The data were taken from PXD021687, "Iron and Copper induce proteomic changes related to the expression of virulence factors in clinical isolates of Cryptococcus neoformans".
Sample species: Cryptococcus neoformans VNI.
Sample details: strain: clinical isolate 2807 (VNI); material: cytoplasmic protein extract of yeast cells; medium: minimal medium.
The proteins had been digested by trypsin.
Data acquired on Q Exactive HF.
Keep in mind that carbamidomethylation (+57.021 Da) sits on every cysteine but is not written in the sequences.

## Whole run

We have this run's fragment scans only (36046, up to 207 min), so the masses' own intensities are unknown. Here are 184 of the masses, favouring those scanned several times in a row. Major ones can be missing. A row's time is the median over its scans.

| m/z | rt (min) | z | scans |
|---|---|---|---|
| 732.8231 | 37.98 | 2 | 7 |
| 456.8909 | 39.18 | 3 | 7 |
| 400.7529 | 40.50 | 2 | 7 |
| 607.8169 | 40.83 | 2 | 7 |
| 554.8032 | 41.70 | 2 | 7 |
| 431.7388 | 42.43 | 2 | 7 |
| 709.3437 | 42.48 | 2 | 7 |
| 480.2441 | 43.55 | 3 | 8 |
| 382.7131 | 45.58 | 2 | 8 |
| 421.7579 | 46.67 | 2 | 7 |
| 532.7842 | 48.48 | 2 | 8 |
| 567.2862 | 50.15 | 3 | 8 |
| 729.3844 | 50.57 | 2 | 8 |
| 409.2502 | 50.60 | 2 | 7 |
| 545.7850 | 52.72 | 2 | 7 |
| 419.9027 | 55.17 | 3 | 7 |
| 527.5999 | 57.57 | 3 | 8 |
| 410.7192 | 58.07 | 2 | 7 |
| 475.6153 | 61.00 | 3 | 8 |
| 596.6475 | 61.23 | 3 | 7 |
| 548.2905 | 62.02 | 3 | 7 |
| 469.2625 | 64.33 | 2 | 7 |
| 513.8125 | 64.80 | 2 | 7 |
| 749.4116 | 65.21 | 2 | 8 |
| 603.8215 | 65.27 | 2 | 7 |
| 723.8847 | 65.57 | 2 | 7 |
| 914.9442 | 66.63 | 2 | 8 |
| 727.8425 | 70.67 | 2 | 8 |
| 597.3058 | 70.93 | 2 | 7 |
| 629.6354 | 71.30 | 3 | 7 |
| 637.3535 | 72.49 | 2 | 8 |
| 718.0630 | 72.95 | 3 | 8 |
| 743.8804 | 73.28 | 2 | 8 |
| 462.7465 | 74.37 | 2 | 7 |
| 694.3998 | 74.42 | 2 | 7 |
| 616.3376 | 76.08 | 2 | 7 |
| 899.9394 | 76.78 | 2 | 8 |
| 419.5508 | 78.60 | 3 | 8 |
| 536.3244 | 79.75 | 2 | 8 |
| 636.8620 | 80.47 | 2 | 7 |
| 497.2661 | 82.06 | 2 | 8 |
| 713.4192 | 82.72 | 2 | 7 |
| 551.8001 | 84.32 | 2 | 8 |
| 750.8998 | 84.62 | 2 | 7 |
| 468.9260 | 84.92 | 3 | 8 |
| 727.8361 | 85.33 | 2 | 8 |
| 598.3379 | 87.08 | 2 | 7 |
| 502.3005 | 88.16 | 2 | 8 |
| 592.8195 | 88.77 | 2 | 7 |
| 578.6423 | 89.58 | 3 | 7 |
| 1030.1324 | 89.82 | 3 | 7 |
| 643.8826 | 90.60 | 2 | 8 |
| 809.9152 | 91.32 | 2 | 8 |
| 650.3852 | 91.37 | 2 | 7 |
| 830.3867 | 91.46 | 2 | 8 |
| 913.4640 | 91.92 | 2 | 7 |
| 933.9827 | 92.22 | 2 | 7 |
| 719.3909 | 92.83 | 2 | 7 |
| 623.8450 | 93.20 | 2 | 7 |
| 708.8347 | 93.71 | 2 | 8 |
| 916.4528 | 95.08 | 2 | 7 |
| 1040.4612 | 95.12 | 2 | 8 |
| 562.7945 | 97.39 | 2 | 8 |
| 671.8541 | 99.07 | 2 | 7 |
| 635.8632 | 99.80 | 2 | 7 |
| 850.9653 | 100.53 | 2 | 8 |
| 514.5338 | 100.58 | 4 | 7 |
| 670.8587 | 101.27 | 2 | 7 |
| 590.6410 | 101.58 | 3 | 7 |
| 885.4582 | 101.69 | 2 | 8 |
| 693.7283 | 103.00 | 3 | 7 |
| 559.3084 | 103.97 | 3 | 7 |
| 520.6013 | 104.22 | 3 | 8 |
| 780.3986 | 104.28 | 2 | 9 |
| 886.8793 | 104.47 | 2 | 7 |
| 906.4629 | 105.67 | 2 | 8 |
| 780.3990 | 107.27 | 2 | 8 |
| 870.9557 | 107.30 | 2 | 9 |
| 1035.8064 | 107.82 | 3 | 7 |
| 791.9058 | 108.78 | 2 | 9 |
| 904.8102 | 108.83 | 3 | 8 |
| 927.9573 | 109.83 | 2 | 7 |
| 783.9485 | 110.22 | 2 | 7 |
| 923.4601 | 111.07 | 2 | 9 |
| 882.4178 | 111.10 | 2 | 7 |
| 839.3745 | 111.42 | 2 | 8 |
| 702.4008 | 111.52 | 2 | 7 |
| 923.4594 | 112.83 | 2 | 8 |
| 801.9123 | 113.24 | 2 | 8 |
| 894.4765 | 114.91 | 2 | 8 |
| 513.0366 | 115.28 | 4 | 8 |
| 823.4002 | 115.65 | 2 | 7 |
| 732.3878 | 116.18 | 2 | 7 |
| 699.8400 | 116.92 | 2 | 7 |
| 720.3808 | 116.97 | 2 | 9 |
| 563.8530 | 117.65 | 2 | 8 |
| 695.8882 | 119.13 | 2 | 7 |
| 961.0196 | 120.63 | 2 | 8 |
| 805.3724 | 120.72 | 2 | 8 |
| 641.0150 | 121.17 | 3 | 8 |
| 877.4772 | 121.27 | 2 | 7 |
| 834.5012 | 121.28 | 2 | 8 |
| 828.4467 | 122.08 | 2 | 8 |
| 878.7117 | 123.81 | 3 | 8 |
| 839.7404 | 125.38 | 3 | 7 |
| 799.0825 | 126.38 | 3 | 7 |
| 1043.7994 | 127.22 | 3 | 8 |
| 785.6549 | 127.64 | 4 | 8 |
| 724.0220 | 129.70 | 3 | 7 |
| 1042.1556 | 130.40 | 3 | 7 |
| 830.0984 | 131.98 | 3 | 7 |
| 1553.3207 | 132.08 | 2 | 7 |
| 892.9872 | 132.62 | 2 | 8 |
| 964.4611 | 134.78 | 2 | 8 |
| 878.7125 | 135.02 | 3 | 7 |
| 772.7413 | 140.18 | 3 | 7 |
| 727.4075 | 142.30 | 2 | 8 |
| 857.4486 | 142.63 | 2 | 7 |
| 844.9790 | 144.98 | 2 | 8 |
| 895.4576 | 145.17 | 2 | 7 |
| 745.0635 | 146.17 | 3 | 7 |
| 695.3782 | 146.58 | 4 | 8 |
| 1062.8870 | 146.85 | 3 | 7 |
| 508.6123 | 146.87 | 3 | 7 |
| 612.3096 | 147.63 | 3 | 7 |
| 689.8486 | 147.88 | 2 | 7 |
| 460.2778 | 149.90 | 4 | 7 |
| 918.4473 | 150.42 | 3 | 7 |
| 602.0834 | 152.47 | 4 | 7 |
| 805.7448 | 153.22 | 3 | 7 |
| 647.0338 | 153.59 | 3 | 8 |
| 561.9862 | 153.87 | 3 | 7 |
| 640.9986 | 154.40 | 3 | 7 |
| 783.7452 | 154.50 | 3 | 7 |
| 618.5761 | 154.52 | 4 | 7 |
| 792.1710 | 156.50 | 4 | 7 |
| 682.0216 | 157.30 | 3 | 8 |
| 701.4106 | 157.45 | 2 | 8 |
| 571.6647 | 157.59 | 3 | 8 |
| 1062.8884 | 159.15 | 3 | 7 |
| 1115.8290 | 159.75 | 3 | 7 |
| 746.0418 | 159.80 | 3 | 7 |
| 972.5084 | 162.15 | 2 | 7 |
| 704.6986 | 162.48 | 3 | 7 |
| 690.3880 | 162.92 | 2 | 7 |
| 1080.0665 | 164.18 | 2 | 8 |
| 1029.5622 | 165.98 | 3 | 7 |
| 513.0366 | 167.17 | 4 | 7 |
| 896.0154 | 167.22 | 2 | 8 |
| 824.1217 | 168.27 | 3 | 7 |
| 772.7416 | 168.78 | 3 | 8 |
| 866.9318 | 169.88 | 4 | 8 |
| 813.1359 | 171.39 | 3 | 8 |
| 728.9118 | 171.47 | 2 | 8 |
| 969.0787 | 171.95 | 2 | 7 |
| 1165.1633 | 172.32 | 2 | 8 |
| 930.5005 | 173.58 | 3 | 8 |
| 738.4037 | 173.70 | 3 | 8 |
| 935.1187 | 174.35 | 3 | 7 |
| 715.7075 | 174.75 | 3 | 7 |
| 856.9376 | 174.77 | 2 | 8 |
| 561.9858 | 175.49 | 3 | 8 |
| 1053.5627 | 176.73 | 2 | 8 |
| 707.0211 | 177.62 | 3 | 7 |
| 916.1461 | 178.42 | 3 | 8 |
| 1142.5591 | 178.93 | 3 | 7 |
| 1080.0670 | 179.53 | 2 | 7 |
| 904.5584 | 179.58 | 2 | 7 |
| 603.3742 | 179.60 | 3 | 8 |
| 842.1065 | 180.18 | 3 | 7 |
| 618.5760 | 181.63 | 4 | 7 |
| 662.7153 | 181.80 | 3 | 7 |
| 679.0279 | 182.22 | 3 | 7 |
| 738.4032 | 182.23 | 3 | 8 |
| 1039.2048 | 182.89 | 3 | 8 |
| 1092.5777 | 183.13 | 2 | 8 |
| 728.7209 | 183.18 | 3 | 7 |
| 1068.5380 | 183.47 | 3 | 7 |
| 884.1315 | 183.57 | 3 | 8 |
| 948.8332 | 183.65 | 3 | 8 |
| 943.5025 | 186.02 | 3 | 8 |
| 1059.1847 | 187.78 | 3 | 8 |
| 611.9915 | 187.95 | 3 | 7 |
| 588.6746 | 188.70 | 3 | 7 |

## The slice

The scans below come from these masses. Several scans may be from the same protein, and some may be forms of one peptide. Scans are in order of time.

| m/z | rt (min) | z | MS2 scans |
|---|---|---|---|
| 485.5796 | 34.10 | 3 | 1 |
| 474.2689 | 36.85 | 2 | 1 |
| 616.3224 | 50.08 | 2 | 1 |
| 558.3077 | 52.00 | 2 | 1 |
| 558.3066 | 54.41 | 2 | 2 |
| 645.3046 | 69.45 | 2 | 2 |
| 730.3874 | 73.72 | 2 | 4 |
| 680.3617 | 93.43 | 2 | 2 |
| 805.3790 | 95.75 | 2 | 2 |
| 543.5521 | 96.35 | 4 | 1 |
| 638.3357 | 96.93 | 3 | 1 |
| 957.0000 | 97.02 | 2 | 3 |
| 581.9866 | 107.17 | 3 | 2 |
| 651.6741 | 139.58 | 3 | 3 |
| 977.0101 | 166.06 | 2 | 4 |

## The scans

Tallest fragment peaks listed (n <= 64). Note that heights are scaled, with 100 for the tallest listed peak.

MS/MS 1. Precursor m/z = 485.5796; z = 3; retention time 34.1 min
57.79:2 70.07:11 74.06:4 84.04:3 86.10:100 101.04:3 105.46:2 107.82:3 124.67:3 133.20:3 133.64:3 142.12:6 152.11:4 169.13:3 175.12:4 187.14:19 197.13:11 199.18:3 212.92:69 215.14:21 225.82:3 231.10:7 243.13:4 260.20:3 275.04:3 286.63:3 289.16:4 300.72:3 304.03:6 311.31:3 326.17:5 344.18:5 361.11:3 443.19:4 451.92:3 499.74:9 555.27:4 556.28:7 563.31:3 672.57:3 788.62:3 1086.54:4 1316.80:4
Ions assigned:
175.12  y1+ +R
289.16  y2+ +N
555.27  y4+ +HE
443.19  y7++ +NSE
499.74  y8++ +I
556.28  y9++ +I
215.14  b2+ +LT
344.18  b3+ +E
197.13  b2-H2O+
326.17  b3-H2O+
187.14  a2+
231.10  internal TE
243.13  internal EI
74.06  imm(T)
84.04  imm(E-H2O)
86.10  imm(L/I)
Potential peptides:
- LTEIINSEHENR	99%
Source protein: Glycerol-3-phosphate dehydrogenase [NAD(+)] (CNAG_00121, J9VD92)

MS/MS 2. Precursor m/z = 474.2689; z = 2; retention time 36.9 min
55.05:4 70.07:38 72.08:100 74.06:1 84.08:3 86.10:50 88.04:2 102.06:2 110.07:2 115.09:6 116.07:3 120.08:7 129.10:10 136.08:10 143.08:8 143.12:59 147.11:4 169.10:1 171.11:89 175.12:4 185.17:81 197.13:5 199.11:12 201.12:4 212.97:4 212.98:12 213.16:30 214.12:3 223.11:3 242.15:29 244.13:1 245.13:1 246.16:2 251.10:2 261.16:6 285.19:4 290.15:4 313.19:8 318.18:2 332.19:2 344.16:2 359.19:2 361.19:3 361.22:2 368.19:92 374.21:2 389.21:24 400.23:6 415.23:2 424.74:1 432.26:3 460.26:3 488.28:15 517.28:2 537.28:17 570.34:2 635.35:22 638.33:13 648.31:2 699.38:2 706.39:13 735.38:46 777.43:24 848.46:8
Ions assigned:
147.11  y1+ +K
261.16  y2+ +N
332.19  y3+ +A
389.21  y4+ +G
488.28  y5+ +V
635.35  y6+ +F
318.18  y6++
706.39  y7+ +A
777.43  y8+ +A
848.46  y9+ +A
424.74  y9++
171.11  b2+ +VA
242.15  b3+ +A
313.19  b4+ +A
460.26  b5+ +F
129.10  y1-H2O+
244.13  y2-NH3+
143.12  a2+
285.19  a4+
432.26  a5+
115.09  internal AA-CO
143.08  internal AA
214.12  internal AAA
290.15  internal AAF
361.19  internal AAAF
72.08  imm(V)
84.08  imm(K-NH3)
120.08  imm(F)
Potential peptides:
- VAAAFVGANK	99%
Source protein: Glycerol-3-phosphate dehydrogenase [NAD(+)] (CNAG_00121, J9VD92)

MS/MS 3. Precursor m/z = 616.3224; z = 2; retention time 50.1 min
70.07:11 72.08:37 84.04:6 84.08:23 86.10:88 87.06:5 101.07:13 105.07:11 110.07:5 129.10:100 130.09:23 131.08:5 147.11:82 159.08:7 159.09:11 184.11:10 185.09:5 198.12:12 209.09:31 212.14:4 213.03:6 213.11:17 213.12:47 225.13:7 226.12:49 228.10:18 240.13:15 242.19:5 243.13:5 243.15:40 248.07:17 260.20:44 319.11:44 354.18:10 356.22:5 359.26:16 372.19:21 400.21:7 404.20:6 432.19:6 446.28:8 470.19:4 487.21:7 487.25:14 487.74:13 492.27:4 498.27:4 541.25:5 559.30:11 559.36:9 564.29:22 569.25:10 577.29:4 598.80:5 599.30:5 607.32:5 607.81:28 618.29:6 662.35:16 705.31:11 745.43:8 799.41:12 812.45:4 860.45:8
Ions assigned:
147.11  y1+ +K
260.20  y2+ +L
446.28  y3+ +W
559.36  y4+ +L
745.43  y6+ +GE
860.45  y7+ +D
559.30  y9++ +KE
243.15  b2+ +NK
372.19  b3+ +E
129.10  y1-H2O+
130.09  y1-NH3+
242.19  y2-H2O+
225.13  b2-H2O+
226.12  b2-NH3+
354.18  b3-H2O+
470.19  b4-NH3+
87.06  a1+
607.32  precursor-H2O++
607.81  precursor-NH3++
243.13  internal EL
84.04  imm(E-H2O)
84.08  imm(K-NH3)
86.10  imm(L/I)
159.09  imm(W)
Potential peptides:
- NKEDGELWLK	99%
Source protein: Glycerol-3-phosphate dehydrogenase [NAD(+)] (CNAG_00121, J9VD92)

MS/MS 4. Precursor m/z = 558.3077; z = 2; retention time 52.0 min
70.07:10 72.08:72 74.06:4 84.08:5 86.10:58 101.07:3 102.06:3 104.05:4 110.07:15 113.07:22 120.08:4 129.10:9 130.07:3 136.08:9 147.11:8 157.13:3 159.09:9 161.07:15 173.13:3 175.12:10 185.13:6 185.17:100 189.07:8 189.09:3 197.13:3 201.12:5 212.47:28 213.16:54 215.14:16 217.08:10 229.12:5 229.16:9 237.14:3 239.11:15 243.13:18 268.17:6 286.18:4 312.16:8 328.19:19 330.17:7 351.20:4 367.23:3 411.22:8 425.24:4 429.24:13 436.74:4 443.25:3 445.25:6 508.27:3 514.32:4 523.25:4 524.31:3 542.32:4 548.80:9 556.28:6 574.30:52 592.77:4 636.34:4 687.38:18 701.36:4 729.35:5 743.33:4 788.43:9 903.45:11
Ions assigned:
175.12  y1+ +R
445.25  y4+ +GNV
574.30  y5+ +E
687.38  y6+ +L
788.43  y7+ +T
903.45  y8+ +D
213.16  b2+ +VL
328.19  b3+ +D
429.24  b4+ +T
542.32  b5+ +L
556.28  y5-H2O+
411.22  b4-H2O+
524.31  b5-H2O+
185.17  a2+
514.32  a5+
189.09  internal DT-CO
197.13  internal TL-H2O
201.12  internal LD-CO
215.14  internal TL
217.08  internal DT
229.12  internal LD
243.13  internal LE
312.16  internal LDT-H2O
330.17  internal LDT
443.25  internal LDTL
72.08  imm(V)
74.06  imm(T)
86.10  imm(L/I)
102.06  imm(E)
Potential peptides:
- VLDTLEGNVR	99%
Source protein: Glycerol-3-phosphate dehydrogenase [NAD(+)] (CNAG_00121, J9VD92)

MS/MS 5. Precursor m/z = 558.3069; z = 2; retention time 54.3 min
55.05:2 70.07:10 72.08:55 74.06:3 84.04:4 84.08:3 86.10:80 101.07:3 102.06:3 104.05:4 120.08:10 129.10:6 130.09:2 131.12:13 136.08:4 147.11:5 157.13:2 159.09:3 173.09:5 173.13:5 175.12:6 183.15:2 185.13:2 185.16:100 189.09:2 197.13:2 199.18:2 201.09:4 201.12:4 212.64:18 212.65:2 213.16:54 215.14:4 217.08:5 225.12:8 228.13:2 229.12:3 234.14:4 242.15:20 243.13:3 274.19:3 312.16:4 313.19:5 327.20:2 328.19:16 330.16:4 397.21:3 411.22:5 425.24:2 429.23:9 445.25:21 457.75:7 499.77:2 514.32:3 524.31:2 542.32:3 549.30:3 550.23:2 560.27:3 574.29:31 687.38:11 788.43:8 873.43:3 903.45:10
Same precursor as scan 4, but 2 min later. Shared peaks include scan 4's b4+, b5+, y1+, y4+, y5+, y6+, y7+ and y8+.
Ions assigned:
175.12  y1+ +R
274.19  y2+ +V
445.25  y4+ +GN
574.29  y5+ +E
687.38  y6+ +L
788.43  y7+ +T
903.45  y8+ +D
213.16  b2+ +VL
328.19  b3+ +D
429.23  b4+ +T
542.32  b5+ +L
499.77  y9-H2O++
411.22  b4-H2O+
524.31  b5-H2O+
185.16  a2+
514.32  a5+
549.30  precursor-H2O++
189.09  internal DT-CO
197.13  internal TL-H2O
201.12  internal LD-CO
215.14  internal TL
217.08  internal DT
225.12  internal LE-H2O
229.12  internal LD
243.13  internal LE
312.16  internal LDT-H2O
330.16  internal LDT
72.08  imm(V)
74.06  imm(T)
84.04  imm(E-H2O)
86.10  imm(L/I)
102.06  imm(E)
Potential peptides:
- VLDTLEGNVR	99%
Source protein: Glycerol-3-phosphate dehydrogenase [NAD(+)] (CNAG_00121, J9VD92)

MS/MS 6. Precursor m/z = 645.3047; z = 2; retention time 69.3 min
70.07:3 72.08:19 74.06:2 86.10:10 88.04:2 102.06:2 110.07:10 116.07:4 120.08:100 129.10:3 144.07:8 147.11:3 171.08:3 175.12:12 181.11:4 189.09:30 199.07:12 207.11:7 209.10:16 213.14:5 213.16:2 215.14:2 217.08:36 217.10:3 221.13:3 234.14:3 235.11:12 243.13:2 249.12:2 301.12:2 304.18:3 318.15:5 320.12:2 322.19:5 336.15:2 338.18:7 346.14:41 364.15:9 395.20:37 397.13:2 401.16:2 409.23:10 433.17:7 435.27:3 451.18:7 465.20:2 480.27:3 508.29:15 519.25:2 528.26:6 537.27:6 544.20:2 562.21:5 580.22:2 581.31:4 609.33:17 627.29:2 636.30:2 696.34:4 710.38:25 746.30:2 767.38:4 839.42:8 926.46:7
Ions assigned:
175.12  y1+ +R
338.18  y2+ +Y
395.20  y3+ +G
508.29  y4+ +I
609.33  y5+ +T
710.38  y6+ +T
839.42  y7+ +E
926.46  y8+ +S
537.27  y9++ +F
217.08  b2+ +DT
364.15  b3+ +F
451.18  b4+ +S
580.22  b5+ +E
528.26  y9-H2O++
199.07  b2-H2O+
346.14  b3-H2O+
433.17  b4-H2O+
562.21  b5-H2O+
88.04  a1+
189.09  a2+
336.15  a3+
636.30  precursor-H2O++
207.11  internal FS-CO
215.14  internal TI
217.10  internal FS-H2O
221.13  internal TF-CO
235.11  internal FS
249.12  internal TF
465.20  internal TFSE
74.06  imm(T)
86.10  imm(L/I)
102.06  imm(E)
120.08  imm(F)
Potential peptides:
- DTFSETTIGYR	99%
Source protein: Glycerol-3-phosphate dehydrogenase [NAD(+)] (CNAG_00121, J9VD92)

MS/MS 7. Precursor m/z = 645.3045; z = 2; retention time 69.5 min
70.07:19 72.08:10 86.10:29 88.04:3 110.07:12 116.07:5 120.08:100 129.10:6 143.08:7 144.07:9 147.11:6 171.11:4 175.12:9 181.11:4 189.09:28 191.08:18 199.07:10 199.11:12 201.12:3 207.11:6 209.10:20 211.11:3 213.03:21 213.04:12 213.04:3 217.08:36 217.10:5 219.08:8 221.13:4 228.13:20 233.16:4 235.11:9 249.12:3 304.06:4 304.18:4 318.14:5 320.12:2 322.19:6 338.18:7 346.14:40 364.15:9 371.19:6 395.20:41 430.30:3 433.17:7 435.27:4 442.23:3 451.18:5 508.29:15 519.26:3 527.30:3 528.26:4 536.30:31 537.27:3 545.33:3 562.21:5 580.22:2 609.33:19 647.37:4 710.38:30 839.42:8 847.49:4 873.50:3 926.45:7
The same precursor as scan 6 and at about the same time. The peaks in common include that scan's y2+, y3+, y4+, y5+, y6+, y7+, y8+ and y9++.
Ions assigned:
175.12  y1+ +R
338.18  y2+ +Y
395.20  y3+ +G
508.29  y4+ +I
609.33  y5+ +T
710.38  y6+ +T
839.42  y7+ +E
926.45  y8+ +S
537.27  y9++ +F
217.08  b2+ +DT
364.15  b3+ +F
451.18  b4+ +S
580.22  b5+ +E
528.26  y9-H2O++
199.07  b2-H2O+
346.14  b3-H2O+
433.17  b4-H2O+
562.21  b5-H2O+
88.04  a1+
189.09  a2+
171.11  internal IG
207.11  internal FS-CO
217.10  internal FS-H2O
221.13  internal TF-CO
235.11  internal FS
249.12  internal TF
86.10  imm(L/I)
120.08  imm(F)
Potential peptides:
- DTFSETTIGYR	99%
Source protein: Glycerol-3-phosphate dehydrogenase [NAD(+)] (CNAG_00121, J9VD92)

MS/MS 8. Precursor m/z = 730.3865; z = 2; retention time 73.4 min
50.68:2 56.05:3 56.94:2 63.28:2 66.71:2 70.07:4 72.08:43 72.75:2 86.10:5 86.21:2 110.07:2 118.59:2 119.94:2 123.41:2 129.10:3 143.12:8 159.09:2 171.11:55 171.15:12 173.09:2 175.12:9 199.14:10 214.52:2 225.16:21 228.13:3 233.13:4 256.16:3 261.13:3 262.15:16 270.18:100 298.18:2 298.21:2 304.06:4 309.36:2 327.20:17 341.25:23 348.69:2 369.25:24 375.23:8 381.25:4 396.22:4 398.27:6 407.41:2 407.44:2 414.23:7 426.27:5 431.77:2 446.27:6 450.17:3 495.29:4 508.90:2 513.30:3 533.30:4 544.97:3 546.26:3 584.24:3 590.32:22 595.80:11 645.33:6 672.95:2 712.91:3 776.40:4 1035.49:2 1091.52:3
Ions assigned:
175.12  y1+ +R
262.15  y2+ +S
375.23  y3+ +I
446.27  y4+ +A
533.30  y5+ +S
590.32  y6+ +G
776.40  y7+ +W
1091.52  y11+
546.26  y11++
595.80  y12++ +V
645.33  y13++ +V
171.11  b2+ +VA
270.18  b3+ +V
369.25  b4+ +V
426.27  b5+ +G
513.30  b6+ +S
495.29  b6-H2O+
143.12  a2+
341.25  a4+
398.27  a5+
171.15  internal VV-CO
199.14  internal VV
256.16  internal VVG
327.20  internal AVVG
72.08  imm(V)
86.10  imm(L/I)
159.09  imm(W)
Potential peptides:
- VAVVGSGNWGSAISR	99%
Source protein: Glycerol-3-phosphate dehydrogenase [NAD(+)] (CNAG_00121, J9VD92)

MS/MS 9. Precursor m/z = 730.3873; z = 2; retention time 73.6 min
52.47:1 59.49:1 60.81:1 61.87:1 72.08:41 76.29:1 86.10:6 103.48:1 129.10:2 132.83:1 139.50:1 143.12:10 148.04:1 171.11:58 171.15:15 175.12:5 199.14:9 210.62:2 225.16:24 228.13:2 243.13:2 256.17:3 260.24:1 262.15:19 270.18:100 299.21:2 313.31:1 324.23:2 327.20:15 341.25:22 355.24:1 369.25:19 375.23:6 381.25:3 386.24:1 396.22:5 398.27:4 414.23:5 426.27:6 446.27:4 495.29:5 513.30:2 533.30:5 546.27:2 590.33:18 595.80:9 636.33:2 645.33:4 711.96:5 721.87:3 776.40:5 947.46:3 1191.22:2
Same precursor as scan 8 and at about the same time. Recurring here: scan 8's y3+, y4+, y5+, y6+, y7+, y11++, y12++ and y13++.
Ions assigned:
175.12  y1+ +R
262.15  y2+ +S
375.23  y3+ +I
446.27  y4+ +A
533.30  y5+ +S
590.33  y6+ +G
776.40  y7+ +W
546.27  y11++
595.80  y12++ +V
645.33  y13++ +V
171.11  b2+ +VA
270.18  b3+ +V
369.25  b4+ +V
426.27  b5+ +G
513.30  b6+ +S
636.33  y13-H2O++
495.29  b6-H2O+
143.12  a2+
341.25  a4+
398.27  a5+
721.87  precursor-NH3++
171.15  internal VV-CO
199.14  internal VV
256.17  internal VVG
327.20  internal AVVG
72.08  imm(V)
86.10  imm(L/I)
Potential peptides:
- VAVVGSGNWGSAISR	99%
Source protein: Glycerol-3-phosphate dehydrogenase [NAD(+)] (CNAG_00121, J9VD92)

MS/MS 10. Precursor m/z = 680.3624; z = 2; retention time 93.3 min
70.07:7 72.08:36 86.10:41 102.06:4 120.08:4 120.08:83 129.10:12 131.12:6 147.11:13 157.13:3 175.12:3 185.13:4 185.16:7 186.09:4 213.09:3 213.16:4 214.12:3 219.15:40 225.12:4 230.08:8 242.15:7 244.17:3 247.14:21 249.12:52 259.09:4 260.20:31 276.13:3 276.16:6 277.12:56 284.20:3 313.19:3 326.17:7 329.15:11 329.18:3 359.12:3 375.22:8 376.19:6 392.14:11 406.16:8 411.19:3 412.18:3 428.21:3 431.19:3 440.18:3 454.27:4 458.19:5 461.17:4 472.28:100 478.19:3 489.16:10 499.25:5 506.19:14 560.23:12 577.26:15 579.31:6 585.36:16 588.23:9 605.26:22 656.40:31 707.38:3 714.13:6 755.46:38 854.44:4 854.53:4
Ions assigned:
147.11  y1+ +K
260.20  y2+ +L
375.22  y3+ +D
472.28  y4+ +P
585.36  y5+ +I
656.40  y6+ +A
755.46  y7+ +V
854.53  y8+ +V
277.12  b2+ +FE
392.14  b3+ +D
506.19  b4+ +N
605.26  b5+ +V
129.10  y1-H2O+
454.27  y4-H2O+
489.16  b4-NH3+
588.23  b5-NH3+
249.12  a2+
478.19  a4+
577.26  a5+
157.13  internal AI-CO
185.13  internal AI
213.09  internal PD
214.12  internal NV
230.08  internal DN
284.20  internal VAI
313.19  internal NVV
326.17  internal IPD
329.15  internal DNV
359.12  internal EDN
428.21  internal DNVV
458.19  internal EDNV
70.07  imm(P)
72.08  imm(V)
86.10  imm(L/I)
102.06  imm(E)
120.08  imm(F)
Potential peptides:
- FEDNVVAIPDLK	99%
Source protein: Glycerol-3-phosphate dehydrogenase [NAD(+)] (CNAG_00121, J9VD92)

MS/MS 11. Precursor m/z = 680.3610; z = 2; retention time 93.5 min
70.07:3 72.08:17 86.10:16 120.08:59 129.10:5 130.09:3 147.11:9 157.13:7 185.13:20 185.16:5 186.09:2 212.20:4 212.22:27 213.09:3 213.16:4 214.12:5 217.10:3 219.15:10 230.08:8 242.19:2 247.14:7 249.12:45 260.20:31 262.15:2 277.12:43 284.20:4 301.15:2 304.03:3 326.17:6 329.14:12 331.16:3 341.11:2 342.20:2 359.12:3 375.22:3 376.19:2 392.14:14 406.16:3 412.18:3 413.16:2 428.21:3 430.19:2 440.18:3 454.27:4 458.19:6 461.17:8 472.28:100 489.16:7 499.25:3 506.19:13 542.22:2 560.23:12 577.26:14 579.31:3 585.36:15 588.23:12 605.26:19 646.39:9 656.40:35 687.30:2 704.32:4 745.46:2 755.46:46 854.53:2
Same precursor as scan 10 and at about the same time. Shared peaks include scan 10's y1+, y2+, y3+, y4+, y5+, y6+, y7+ and y8+.
Ions assigned:
147.11  y1+ +K
260.20  y2+ +L
375.22  y3+ +D
472.28  y4+ +P
585.36  y5+ +I
656.40  y6+ +A
755.46  y7+ +V
854.53  y8+ +V
277.12  b2+ +FE
392.14  b3+ +D
506.19  b4+ +N
605.26  b5+ +V
704.32  b6+ +V
129.10  y1-H2O+
130.09  y1-NH3+
242.19  y2-H2O+
454.27  y4-H2O+
489.16  b4-NH3+
588.23  b5-NH3+
687.30  b6-NH3+
249.12  a2+
577.26  a5+
157.13  internal AI-CO
185.13  internal AI
213.09  internal PD
214.12  internal NV
230.08  internal DN
284.20  internal VAI
326.17  internal IPD
329.14  internal DNV
341.11  internal EDN-H2O
359.12  internal EDN
428.21  internal DNVV
458.19  internal EDNV
70.07  imm(P)
72.08  imm(V)
86.10  imm(L/I)
120.08  imm(F)
Potential peptides:
- FEDNVVAIPDLK	99%
Source protein: Glycerol-3-phosphate dehydrogenase [NAD(+)] (CNAG_00121, J9VD92)

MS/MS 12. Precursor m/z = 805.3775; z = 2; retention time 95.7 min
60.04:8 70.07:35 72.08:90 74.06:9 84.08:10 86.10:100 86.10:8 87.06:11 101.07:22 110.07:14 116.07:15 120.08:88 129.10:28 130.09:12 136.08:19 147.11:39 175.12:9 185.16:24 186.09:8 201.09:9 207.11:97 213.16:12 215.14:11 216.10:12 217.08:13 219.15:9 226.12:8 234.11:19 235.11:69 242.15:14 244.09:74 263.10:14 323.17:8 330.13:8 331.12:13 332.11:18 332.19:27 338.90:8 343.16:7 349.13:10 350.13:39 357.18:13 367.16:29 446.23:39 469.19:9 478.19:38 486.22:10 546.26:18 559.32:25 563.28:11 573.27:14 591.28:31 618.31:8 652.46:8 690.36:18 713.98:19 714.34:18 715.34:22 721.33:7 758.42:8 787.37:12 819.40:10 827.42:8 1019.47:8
Ions assigned:
147.11  y1+ +K
332.19  y3+ +GQ
446.23  y4+ +N
559.32  y5+ +L
690.36  y6+ +M
819.40  y7+ +E
235.11  b2+ +SF
350.13  b3+ +D
478.19  b4+ +Q
591.28  b5+ +L
129.10  y1-H2O+
130.09  y1-NH3+
573.27  b5-H2O+
60.04  a1+
207.11  a2+
563.28  a5+
186.09  internal GQ
201.09  internal EA
216.10  internal DQ-CO
242.15  internal QL
244.09  internal DQ
263.10  internal FD
330.13  internal EAE
357.18  internal DQL
486.22  internal DQLE
84.08  imm(K-NH3)
86.10  imm(L/I)
87.06  imm(N)
101.07  imm(Q)
120.08  imm(F)
Potential peptides:
- SFDQLEAEMLNGQK	99%
Source protein: Glycerol-3-phosphate dehydrogenase [NAD(+)] (CNAG_00121, J9VD92)

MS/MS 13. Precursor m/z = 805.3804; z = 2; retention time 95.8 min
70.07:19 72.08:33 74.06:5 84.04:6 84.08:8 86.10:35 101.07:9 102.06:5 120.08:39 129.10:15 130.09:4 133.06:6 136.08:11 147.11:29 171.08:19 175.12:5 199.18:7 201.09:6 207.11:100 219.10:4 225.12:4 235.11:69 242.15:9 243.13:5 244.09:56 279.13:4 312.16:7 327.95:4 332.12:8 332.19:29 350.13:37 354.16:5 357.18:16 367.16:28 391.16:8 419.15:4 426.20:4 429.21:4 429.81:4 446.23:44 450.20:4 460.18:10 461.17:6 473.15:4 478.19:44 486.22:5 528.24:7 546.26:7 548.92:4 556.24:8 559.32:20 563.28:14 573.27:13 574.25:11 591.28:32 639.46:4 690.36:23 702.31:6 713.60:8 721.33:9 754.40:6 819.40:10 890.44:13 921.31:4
The same precursor as scan 12 and at about the same time. Recurring here: scan 12's b4+, b5+, y1+, y3+, y4+, y5+, y6+ and y7+.
Ions assigned:
147.11  y1+ +K
332.19  y3+ +GQ
446.23  y4+ +N
559.32  y5+ +L
690.36  y6+ +M
819.40  y7+ +E
890.44  y8+ +A
235.11  b2+ +SF
350.13  b3+ +D
478.19  b4+ +Q
591.28  b5+ +L
129.10  y1-H2O+
130.09  y1-NH3+
429.21  y4-NH3+
332.12  b3-H2O+
460.18  b4-H2O+
461.17  b4-NH3+
573.27  b5-H2O+
574.25  b5-NH3+
702.31  b6-H2O+
207.11  a2+
450.20  a4+
563.28  a5+
201.09  internal EA
225.12  internal LE-H2O
242.15  internal QL
243.13  internal LE
244.09  internal DQ
357.18  internal DQL
391.16  internal FDQ
486.22  internal DQLE
84.04  imm(E-H2O)
84.08  imm(K-NH3)
86.10  imm(L/I)
101.07  imm(Q)
102.06  imm(E)
120.08  imm(F)
Potential peptides:
- SFDQLEAEMLNGQK	99%
Source protein: Glycerol-3-phosphate dehydrogenase [NAD(+)] (CNAG_00121, J9VD92)

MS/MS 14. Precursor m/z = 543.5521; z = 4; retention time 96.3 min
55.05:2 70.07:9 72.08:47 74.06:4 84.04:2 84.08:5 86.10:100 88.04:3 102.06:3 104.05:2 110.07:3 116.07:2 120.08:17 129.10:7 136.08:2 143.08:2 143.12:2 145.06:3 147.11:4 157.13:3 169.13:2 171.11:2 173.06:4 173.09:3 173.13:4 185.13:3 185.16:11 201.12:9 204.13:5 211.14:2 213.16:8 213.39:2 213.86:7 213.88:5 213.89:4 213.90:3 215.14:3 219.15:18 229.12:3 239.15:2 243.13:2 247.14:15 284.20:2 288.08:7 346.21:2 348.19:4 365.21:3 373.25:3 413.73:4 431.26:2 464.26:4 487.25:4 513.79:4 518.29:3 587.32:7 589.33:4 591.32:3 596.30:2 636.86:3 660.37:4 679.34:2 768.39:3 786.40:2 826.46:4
Ions assigned:
147.11  y1+ +K
74.06  y1++
204.13  y2+ +G
365.21  y6++
826.46  y7+ +P
413.73  y7++
464.26  y8++ +T
513.79  y9++ +V
587.32  y10++ +F
636.86  y11++ +V
786.40  b8+
129.10  y1-H2O+
596.30  b6-H2O+
768.39  b8-H2O+
102.06  a1+
173.09  a2+
143.12  internal AV-CO
157.13  internal AL-CO
171.11  internal AV
173.13  internal VT-CO
185.13  internal AL
185.16  internal LV-CO
201.12  internal VT
213.16  internal LV
219.15  internal VF-CO
247.14  internal VF
284.20  internal ALV
346.21  internal VFV
348.19  internal FVT
431.26  internal ALVF
70.07  imm(P)
72.08  imm(V)
84.04  imm(E-H2O)
84.08  imm(K-NH3)
86.10  imm(L/I)
88.04  imm(D)
110.07  imm(H)
120.08  imm(F)
Potential peptides:
- EAVKDATALVFVTPHQFLGK	90%
Source protein: Glycerol-3-phosphate dehydrogenase [NAD(+)] (CNAG_00121, J9VD92)

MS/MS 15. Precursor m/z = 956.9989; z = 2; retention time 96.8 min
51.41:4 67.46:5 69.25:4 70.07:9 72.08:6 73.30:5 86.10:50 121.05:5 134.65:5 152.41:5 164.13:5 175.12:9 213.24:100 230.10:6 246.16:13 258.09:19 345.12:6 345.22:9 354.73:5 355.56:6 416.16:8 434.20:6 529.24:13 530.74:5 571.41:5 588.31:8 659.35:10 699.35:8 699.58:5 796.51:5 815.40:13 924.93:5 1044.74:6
Ions assigned:
175.12  y1+ +R
246.16  y2+ +A
345.22  y3+ +V
588.31  y5+ +NE
659.35  y6+ +A
815.40  y16++
699.35  b7+
345.12  internal PCS
416.16  internal PCSA
529.24  internal PCSAL
70.07  imm(P)
72.08  imm(V)
86.10  imm(L/I)
Potential peptides:
- LGIPCSALSGANIANEVAR	90%
Source protein: Glycerol-3-phosphate dehydrogenase [NAD(+)] (CNAG_00121, J9VD92)

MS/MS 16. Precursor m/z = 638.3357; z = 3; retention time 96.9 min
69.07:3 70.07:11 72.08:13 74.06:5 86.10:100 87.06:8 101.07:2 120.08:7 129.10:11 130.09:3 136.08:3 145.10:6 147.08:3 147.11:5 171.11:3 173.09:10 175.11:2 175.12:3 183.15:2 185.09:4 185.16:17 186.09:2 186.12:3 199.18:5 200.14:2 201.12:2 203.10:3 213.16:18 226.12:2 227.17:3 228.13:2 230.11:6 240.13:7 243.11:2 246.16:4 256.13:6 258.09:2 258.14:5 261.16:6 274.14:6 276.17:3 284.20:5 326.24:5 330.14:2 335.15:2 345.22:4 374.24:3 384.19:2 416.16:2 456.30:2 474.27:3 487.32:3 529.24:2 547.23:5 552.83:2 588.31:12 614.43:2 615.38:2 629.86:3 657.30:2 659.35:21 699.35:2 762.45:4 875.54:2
Same neutral mass as scan 15, in a different charge state and at about the same time. Recurring here: scan 15's b7+, y1+, y2+, y3+, y5+ and y6+.
Ions assigned:
175.12  y1+ +R
246.16  y2+ +A
345.22  y3+ +V
474.27  y4+ +E
588.31  y5+ +N
659.35  y6+ +A
171.11  b2+ +LG
284.20  b3+ +I
699.35  b7+
186.09  internal AN
200.14  internal NI-CO
201.12  internal LS
228.13  internal NI
240.13  internal LSG-H2O
243.11  internal GAN
258.09  internal PC
258.14  internal LSG
330.14  internal SGAN
416.16  internal PCSA
529.24  internal PCSAL
70.07  imm(P)
72.08  imm(V)
86.10  imm(L/I)
87.06  imm(N)
Potential peptides:
- LGIPCSALSGANIANEVAR	99%
Source protein: Glycerol-3-phosphate dehydrogenase [NAD(+)] (CNAG_00121, J9VD92)

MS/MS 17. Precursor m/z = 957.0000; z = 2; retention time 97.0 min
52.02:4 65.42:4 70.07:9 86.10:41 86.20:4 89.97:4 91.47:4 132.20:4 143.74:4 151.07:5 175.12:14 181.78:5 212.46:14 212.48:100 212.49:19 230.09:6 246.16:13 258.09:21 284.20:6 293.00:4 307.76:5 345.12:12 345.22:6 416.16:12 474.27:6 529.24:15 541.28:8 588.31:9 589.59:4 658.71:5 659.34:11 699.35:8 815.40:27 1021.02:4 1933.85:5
The same neutral mass as scan 16, in a different charge state and at about the same time. Recurring here: scan 16's b3+, b7+, y1+, y2+, y3+, y4+, y5+ and y6+.
Ions assigned:
175.12  y1+ +R
246.16  y2+ +A
345.22  y3+ +V
474.27  y4+ +E
588.31  y5+ +N
659.34  y6+ +A
815.40  y16++
284.20  b3+ +LGI
541.28  b5+ +PC
699.35  b7+ +SA
345.12  internal PCS
416.16  internal PCSA
529.24  internal PCSAL
70.07  imm(P)
86.10  imm(L/I)
Potential peptides:
- LGIPCSALSGANIANEVAR	99%
Source protein: Glycerol-3-phosphate dehydrogenase [NAD(+)] (CNAG_00121, J9VD92)

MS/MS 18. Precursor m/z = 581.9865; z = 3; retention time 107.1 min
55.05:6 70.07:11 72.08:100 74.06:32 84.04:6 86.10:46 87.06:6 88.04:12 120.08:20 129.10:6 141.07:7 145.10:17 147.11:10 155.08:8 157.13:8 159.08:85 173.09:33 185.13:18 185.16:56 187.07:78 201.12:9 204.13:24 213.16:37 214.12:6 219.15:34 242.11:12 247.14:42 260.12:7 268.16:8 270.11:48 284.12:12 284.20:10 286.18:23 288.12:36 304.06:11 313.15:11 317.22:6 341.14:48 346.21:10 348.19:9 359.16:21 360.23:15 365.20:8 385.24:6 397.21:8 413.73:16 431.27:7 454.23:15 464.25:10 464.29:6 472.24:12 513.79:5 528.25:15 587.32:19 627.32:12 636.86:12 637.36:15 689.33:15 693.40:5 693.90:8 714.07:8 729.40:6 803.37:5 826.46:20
Relative to scan 14, this peptide measures about 427.24 Da lighter. The peaks in common include scan 14's y2+, y6++, y7+, y7++, y8++, y9++, y10++ and y11++. Moved by the same mass: scan 14's b8+ to 359.16 (b4+ here).
Ions assigned:
147.11  y1+ +K
74.06  y1++
204.13  y2+ +G
317.22  y3+ +L
464.29  y4+ +F
729.40  y6+ +HQ
365.20  y6++
826.46  y7+ +P
413.73  y7++
464.25  y8++ +T
513.79  y9++ +V
587.32  y10++ +F
636.86  y11++ +V
693.40  y12++ +L
187.07  b2+ +DA
288.12  b3+ +T
359.16  b4+ +A
472.24  b5+ +L
129.10  y1-H2O+
270.11  b3-H2O+
341.14  b4-H2O+
454.23  b5-H2O+
88.04  a1+
159.08  a2+
260.12  a3+
145.10  internal AT-CO
155.08  internal AT-H2O
157.13  internal AL-CO
173.09  internal AT
185.13  internal AL
185.16  internal LV-CO
201.12  internal VT
213.16  internal LV
219.15  internal VF-CO
247.14  internal VF
268.16  internal TAL-H2O
284.20  internal ALV
286.18  internal TAL
346.21  internal VFV
348.19  internal FVT
360.23  internal LVF
385.24  internal TALV
431.27  internal ALVF
70.07  imm(P)
72.08  imm(V)
84.04  imm(Q-NH3)
86.10  imm(L/I)
120.08  imm(F)
637.36  y11++ isotope
693.90  y12++ isotope
Potential peptides:
- DATALVFVTPHQFLGK	99%
Source protein: Glycerol-3-phosphate dehydrogenase [NAD(+)] (CNAG_00121, J9VD92)

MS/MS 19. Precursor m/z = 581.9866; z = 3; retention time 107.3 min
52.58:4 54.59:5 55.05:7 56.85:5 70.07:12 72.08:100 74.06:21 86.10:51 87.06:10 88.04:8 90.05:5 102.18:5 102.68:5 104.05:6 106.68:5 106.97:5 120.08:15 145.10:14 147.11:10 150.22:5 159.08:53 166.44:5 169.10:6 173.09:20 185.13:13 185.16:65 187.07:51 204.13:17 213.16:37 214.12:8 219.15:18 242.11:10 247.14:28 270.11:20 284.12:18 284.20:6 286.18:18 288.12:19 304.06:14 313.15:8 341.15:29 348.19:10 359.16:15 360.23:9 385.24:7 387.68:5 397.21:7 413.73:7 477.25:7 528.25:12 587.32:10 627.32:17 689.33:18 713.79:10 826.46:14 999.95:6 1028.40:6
The same precursor as scan 18 and at about the same time. The peaks in common include that scan's b3+, b4+, y1+, y1++, y2+, y7+, y7++ and y10++.
Ions assigned:
147.11  y1+ +K
74.06  y1++
204.13  y2+ +G
826.46  y7+
413.73  y7++
587.32  y10++ +FVT
187.07  b2+ +DA
288.12  b3+ +T
359.16  b4+ +A
270.11  b3-H2O+
341.15  b4-H2O+
88.04  a1+
159.08  a2+
145.10  internal AT-CO
173.09  internal AT
185.13  internal AL
185.16  internal LV-CO
213.16  internal LV
219.15  internal VF-CO
247.14  internal VF
284.20  internal ALV
286.18  internal TAL
348.19  internal FVT
360.23  internal LVF
385.24  internal TALV
70.07  imm(P)
72.08  imm(V)
86.10  imm(L/I)
120.08  imm(F)
Potential peptides:
- DATALVFVTPHQFLGK	90%
Source protein: Glycerol-3-phosphate dehydrogenase [NAD(+)] (CNAG_00121, J9VD92)

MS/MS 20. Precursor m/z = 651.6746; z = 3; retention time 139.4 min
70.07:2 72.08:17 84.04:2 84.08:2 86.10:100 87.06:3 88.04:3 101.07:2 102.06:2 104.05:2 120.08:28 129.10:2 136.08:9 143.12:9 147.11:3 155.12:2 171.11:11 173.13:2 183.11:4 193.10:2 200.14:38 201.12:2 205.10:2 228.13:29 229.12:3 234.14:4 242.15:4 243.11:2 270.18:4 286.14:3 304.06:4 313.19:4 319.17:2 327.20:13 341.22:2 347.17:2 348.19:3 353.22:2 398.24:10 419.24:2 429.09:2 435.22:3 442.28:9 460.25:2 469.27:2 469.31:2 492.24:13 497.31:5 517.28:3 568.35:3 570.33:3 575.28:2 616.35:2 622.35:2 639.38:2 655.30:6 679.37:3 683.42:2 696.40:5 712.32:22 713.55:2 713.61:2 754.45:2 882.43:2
Ions assigned:
147.11  y1+ +K
234.14  y2+ +S
348.19  y3+ +N
435.22  y4+ +S
492.24  y5+ +G
655.30  y6+ +Y
712.32  y7+ +G
882.43  y9+ +GL
228.13  b2+ +NI
327.20  b3+ +V
398.24  b4+ +A
497.31  b5+ +V
568.35  b6+ +A
639.38  b7+ +A
696.40  b8+ +G
129.10  y1-H2O+
622.35  b7-NH3+
679.37  b8-NH3+
87.06  a1+
200.14  a2+
469.31  a5+
143.12  internal VA-CO
171.11  internal VA
201.12  internal ID-CO
205.10  internal GF
229.12  internal ID
242.15  internal AVA
270.18  internal VAV
286.14  internal IDG
313.19  internal AVAA
341.22  internal VAVA
347.17  internal AAGF
72.08  imm(V)
84.08  imm(K-NH3)
86.10  imm(L/I)
88.04  imm(D)
120.08  imm(F)
136.08  imm(Y)
Potential peptides:
- NIVAVAAGFIDGLGYGSNSK	99%
Source protein: Glycerol-3-phosphate dehydrogenase [NAD(+)] (CNAG_00121, J9VD92)

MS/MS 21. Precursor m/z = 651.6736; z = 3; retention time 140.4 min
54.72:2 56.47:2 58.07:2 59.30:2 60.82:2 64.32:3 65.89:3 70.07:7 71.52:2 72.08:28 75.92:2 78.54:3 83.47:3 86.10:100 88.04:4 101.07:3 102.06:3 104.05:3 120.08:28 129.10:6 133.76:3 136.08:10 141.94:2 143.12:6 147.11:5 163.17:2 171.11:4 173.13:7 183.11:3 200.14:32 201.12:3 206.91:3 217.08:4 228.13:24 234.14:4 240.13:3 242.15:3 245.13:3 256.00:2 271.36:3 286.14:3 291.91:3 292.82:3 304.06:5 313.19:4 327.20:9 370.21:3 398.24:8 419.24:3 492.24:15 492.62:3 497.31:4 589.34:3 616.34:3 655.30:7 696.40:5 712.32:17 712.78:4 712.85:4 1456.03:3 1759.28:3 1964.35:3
Same precursor as scan 20. Shared peaks include scan 20's b4+, b5+, b8+, y1+, y2+, y5+, y6+ and y7+.
Ions assigned:
147.11  y1+ +K
234.14  y2+ +S
492.24  y5+ +GSN
655.30  y6+ +Y
712.32  y7+ +G
228.13  b2+ +NI
327.20  b3+ +V
398.24  b4+ +A
497.31  b5+ +V
696.40  b8+ +AAG
129.10  y1-H2O+
200.14  a2+
143.12  internal VA-CO
171.11  internal VA
242.15  internal AVA
286.14  internal IDG
313.19  internal AVAA
72.08  imm(V)
86.10  imm(L/I)
88.04  imm(D)
120.08  imm(F)
136.08  imm(Y)
Potential peptides:
- NIVAVAAGFIDGLGYGSNSK	99%
Source protein: Glycerol-3-phosphate dehydrogenase [NAD(+)] (CNAG_00121, J9VD92)

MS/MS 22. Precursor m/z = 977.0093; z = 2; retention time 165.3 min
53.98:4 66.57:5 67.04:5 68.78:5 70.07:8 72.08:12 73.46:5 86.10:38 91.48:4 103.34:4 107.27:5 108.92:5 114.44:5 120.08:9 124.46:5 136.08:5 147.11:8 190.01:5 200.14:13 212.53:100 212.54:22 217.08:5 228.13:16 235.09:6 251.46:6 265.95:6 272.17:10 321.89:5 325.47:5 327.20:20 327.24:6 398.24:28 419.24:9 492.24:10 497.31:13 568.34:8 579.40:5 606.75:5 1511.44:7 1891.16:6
Same neutral mass as scan 20, in a different charge state, but 26 min later. Recurring here: scan 20's b2+, b3+, b4+, b5+, b6+, y1+ and y5+.
Ions assigned:
147.11  y1+ +K
492.24  y5+
228.13  b2+ +NI
327.20  b3+ +V
398.24  b4+ +A
497.31  b5+ +V
568.34  b6+ +A
200.14  a2+
72.08  imm(V)
86.10  imm(L/I)
120.08  imm(F)
136.08  imm(Y)
Potential peptides:
- NIVAVAAGFIDGLGYGSNSK	90%
Source protein: Glycerol-3-phosphate dehydrogenase [NAD(+)] (CNAG_00121, J9VD92)

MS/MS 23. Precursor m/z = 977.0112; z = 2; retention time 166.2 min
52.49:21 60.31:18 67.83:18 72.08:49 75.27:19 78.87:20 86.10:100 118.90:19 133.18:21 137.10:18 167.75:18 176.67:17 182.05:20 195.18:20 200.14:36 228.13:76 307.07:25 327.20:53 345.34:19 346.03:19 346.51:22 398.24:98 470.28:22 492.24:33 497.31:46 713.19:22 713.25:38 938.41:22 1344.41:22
The same precursor as scan 22. Shared peaks include that scan's b2+, b3+, b4+, b5+ and y5+.
Ions assigned:
492.24  y5+
228.13  b2+ +NI
327.20  b3+ +V
398.24  b4+ +A
497.31  b5+ +V
200.14  a2+
72.08  imm(V)
86.10  imm(L/I)
Potential peptides:
- NIVAVAAGFIDGLGYGSNSK	90%
Source protein: Glycerol-3-phosphate dehydrogenase [NAD(+)] (CNAG_00121, J9VD92)

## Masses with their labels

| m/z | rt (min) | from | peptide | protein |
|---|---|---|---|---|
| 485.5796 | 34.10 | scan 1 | LTEIINSEHENR | Glycerol-3-phosphate dehydrogenase [NAD(+)] (J9VD92) |
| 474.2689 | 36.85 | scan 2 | VAAAFVGANK | Glycerol-3-phosphate dehydrogenase [NAD(+)] (J9VD92) |
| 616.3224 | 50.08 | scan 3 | NKEDGELWLK | Glycerol-3-phosphate dehydrogenase [NAD(+)] (J9VD92) |
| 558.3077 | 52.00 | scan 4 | VLDTLEGNVR | Glycerol-3-phosphate dehydrogenase [NAD(+)] (J9VD92) |
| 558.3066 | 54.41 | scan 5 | VLDTLEGNVR | Glycerol-3-phosphate dehydrogenase [NAD(+)] (J9VD92) |
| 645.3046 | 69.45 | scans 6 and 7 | DTFSETTIGYR | Glycerol-3-phosphate dehydrogenase [NAD(+)] (J9VD92) |
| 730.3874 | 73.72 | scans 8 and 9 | VAVVGSGNWGSAISR | Glycerol-3-phosphate dehydrogenase [NAD(+)] (J9VD92) |
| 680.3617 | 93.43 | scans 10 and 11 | FEDNVVAIPDLK | Glycerol-3-phosphate dehydrogenase [NAD(+)] (J9VD92) |
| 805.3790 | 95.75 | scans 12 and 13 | SFDQLEAEMLNGQK | Glycerol-3-phosphate dehydrogenase [NAD(+)] (J9VD92) |
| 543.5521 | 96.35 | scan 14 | EAVKDATALVFVTPHQFLGK | Glycerol-3-phosphate dehydrogenase [NAD(+)] (J9VD92) |
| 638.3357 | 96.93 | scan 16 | LGIPCSALSGANIANEVAR | Glycerol-3-phosphate dehydrogenase [NAD(+)] (J9VD92) |
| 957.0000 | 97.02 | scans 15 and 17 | LGIPCSALSGANIANEVAR | Glycerol-3-phosphate dehydrogenase [NAD(+)] (J9VD92) |
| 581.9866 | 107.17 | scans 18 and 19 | DATALVFVTPHQFLGK | Glycerol-3-phosphate dehydrogenase [NAD(+)] (J9VD92) |
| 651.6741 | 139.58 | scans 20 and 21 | NIVAVAAGFIDGLGYGSNSK | Glycerol-3-phosphate dehydrogenase [NAD(+)] (J9VD92) |
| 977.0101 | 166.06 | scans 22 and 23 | NIVAVAAGFIDGLGYGSNSK | Glycerol-3-phosphate dehydrogenase [NAD(+)] (J9VD92) |

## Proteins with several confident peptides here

- Scans 1, 2, 3, 4, 5, 6, 7, 8, 9, 10, 11, 12, 13, 14, 15, 16, 17, 18, 19, 20, 21, 22 and 23: 12 peptides of Glycerol-3-phosphate dehydrogenase [NAD(+)] (CNAG_00121, J9VD92). These scans cover residues 6-20, 52-63, 71-112, 142-181, 207-226 and 275-298 of its 344 residues.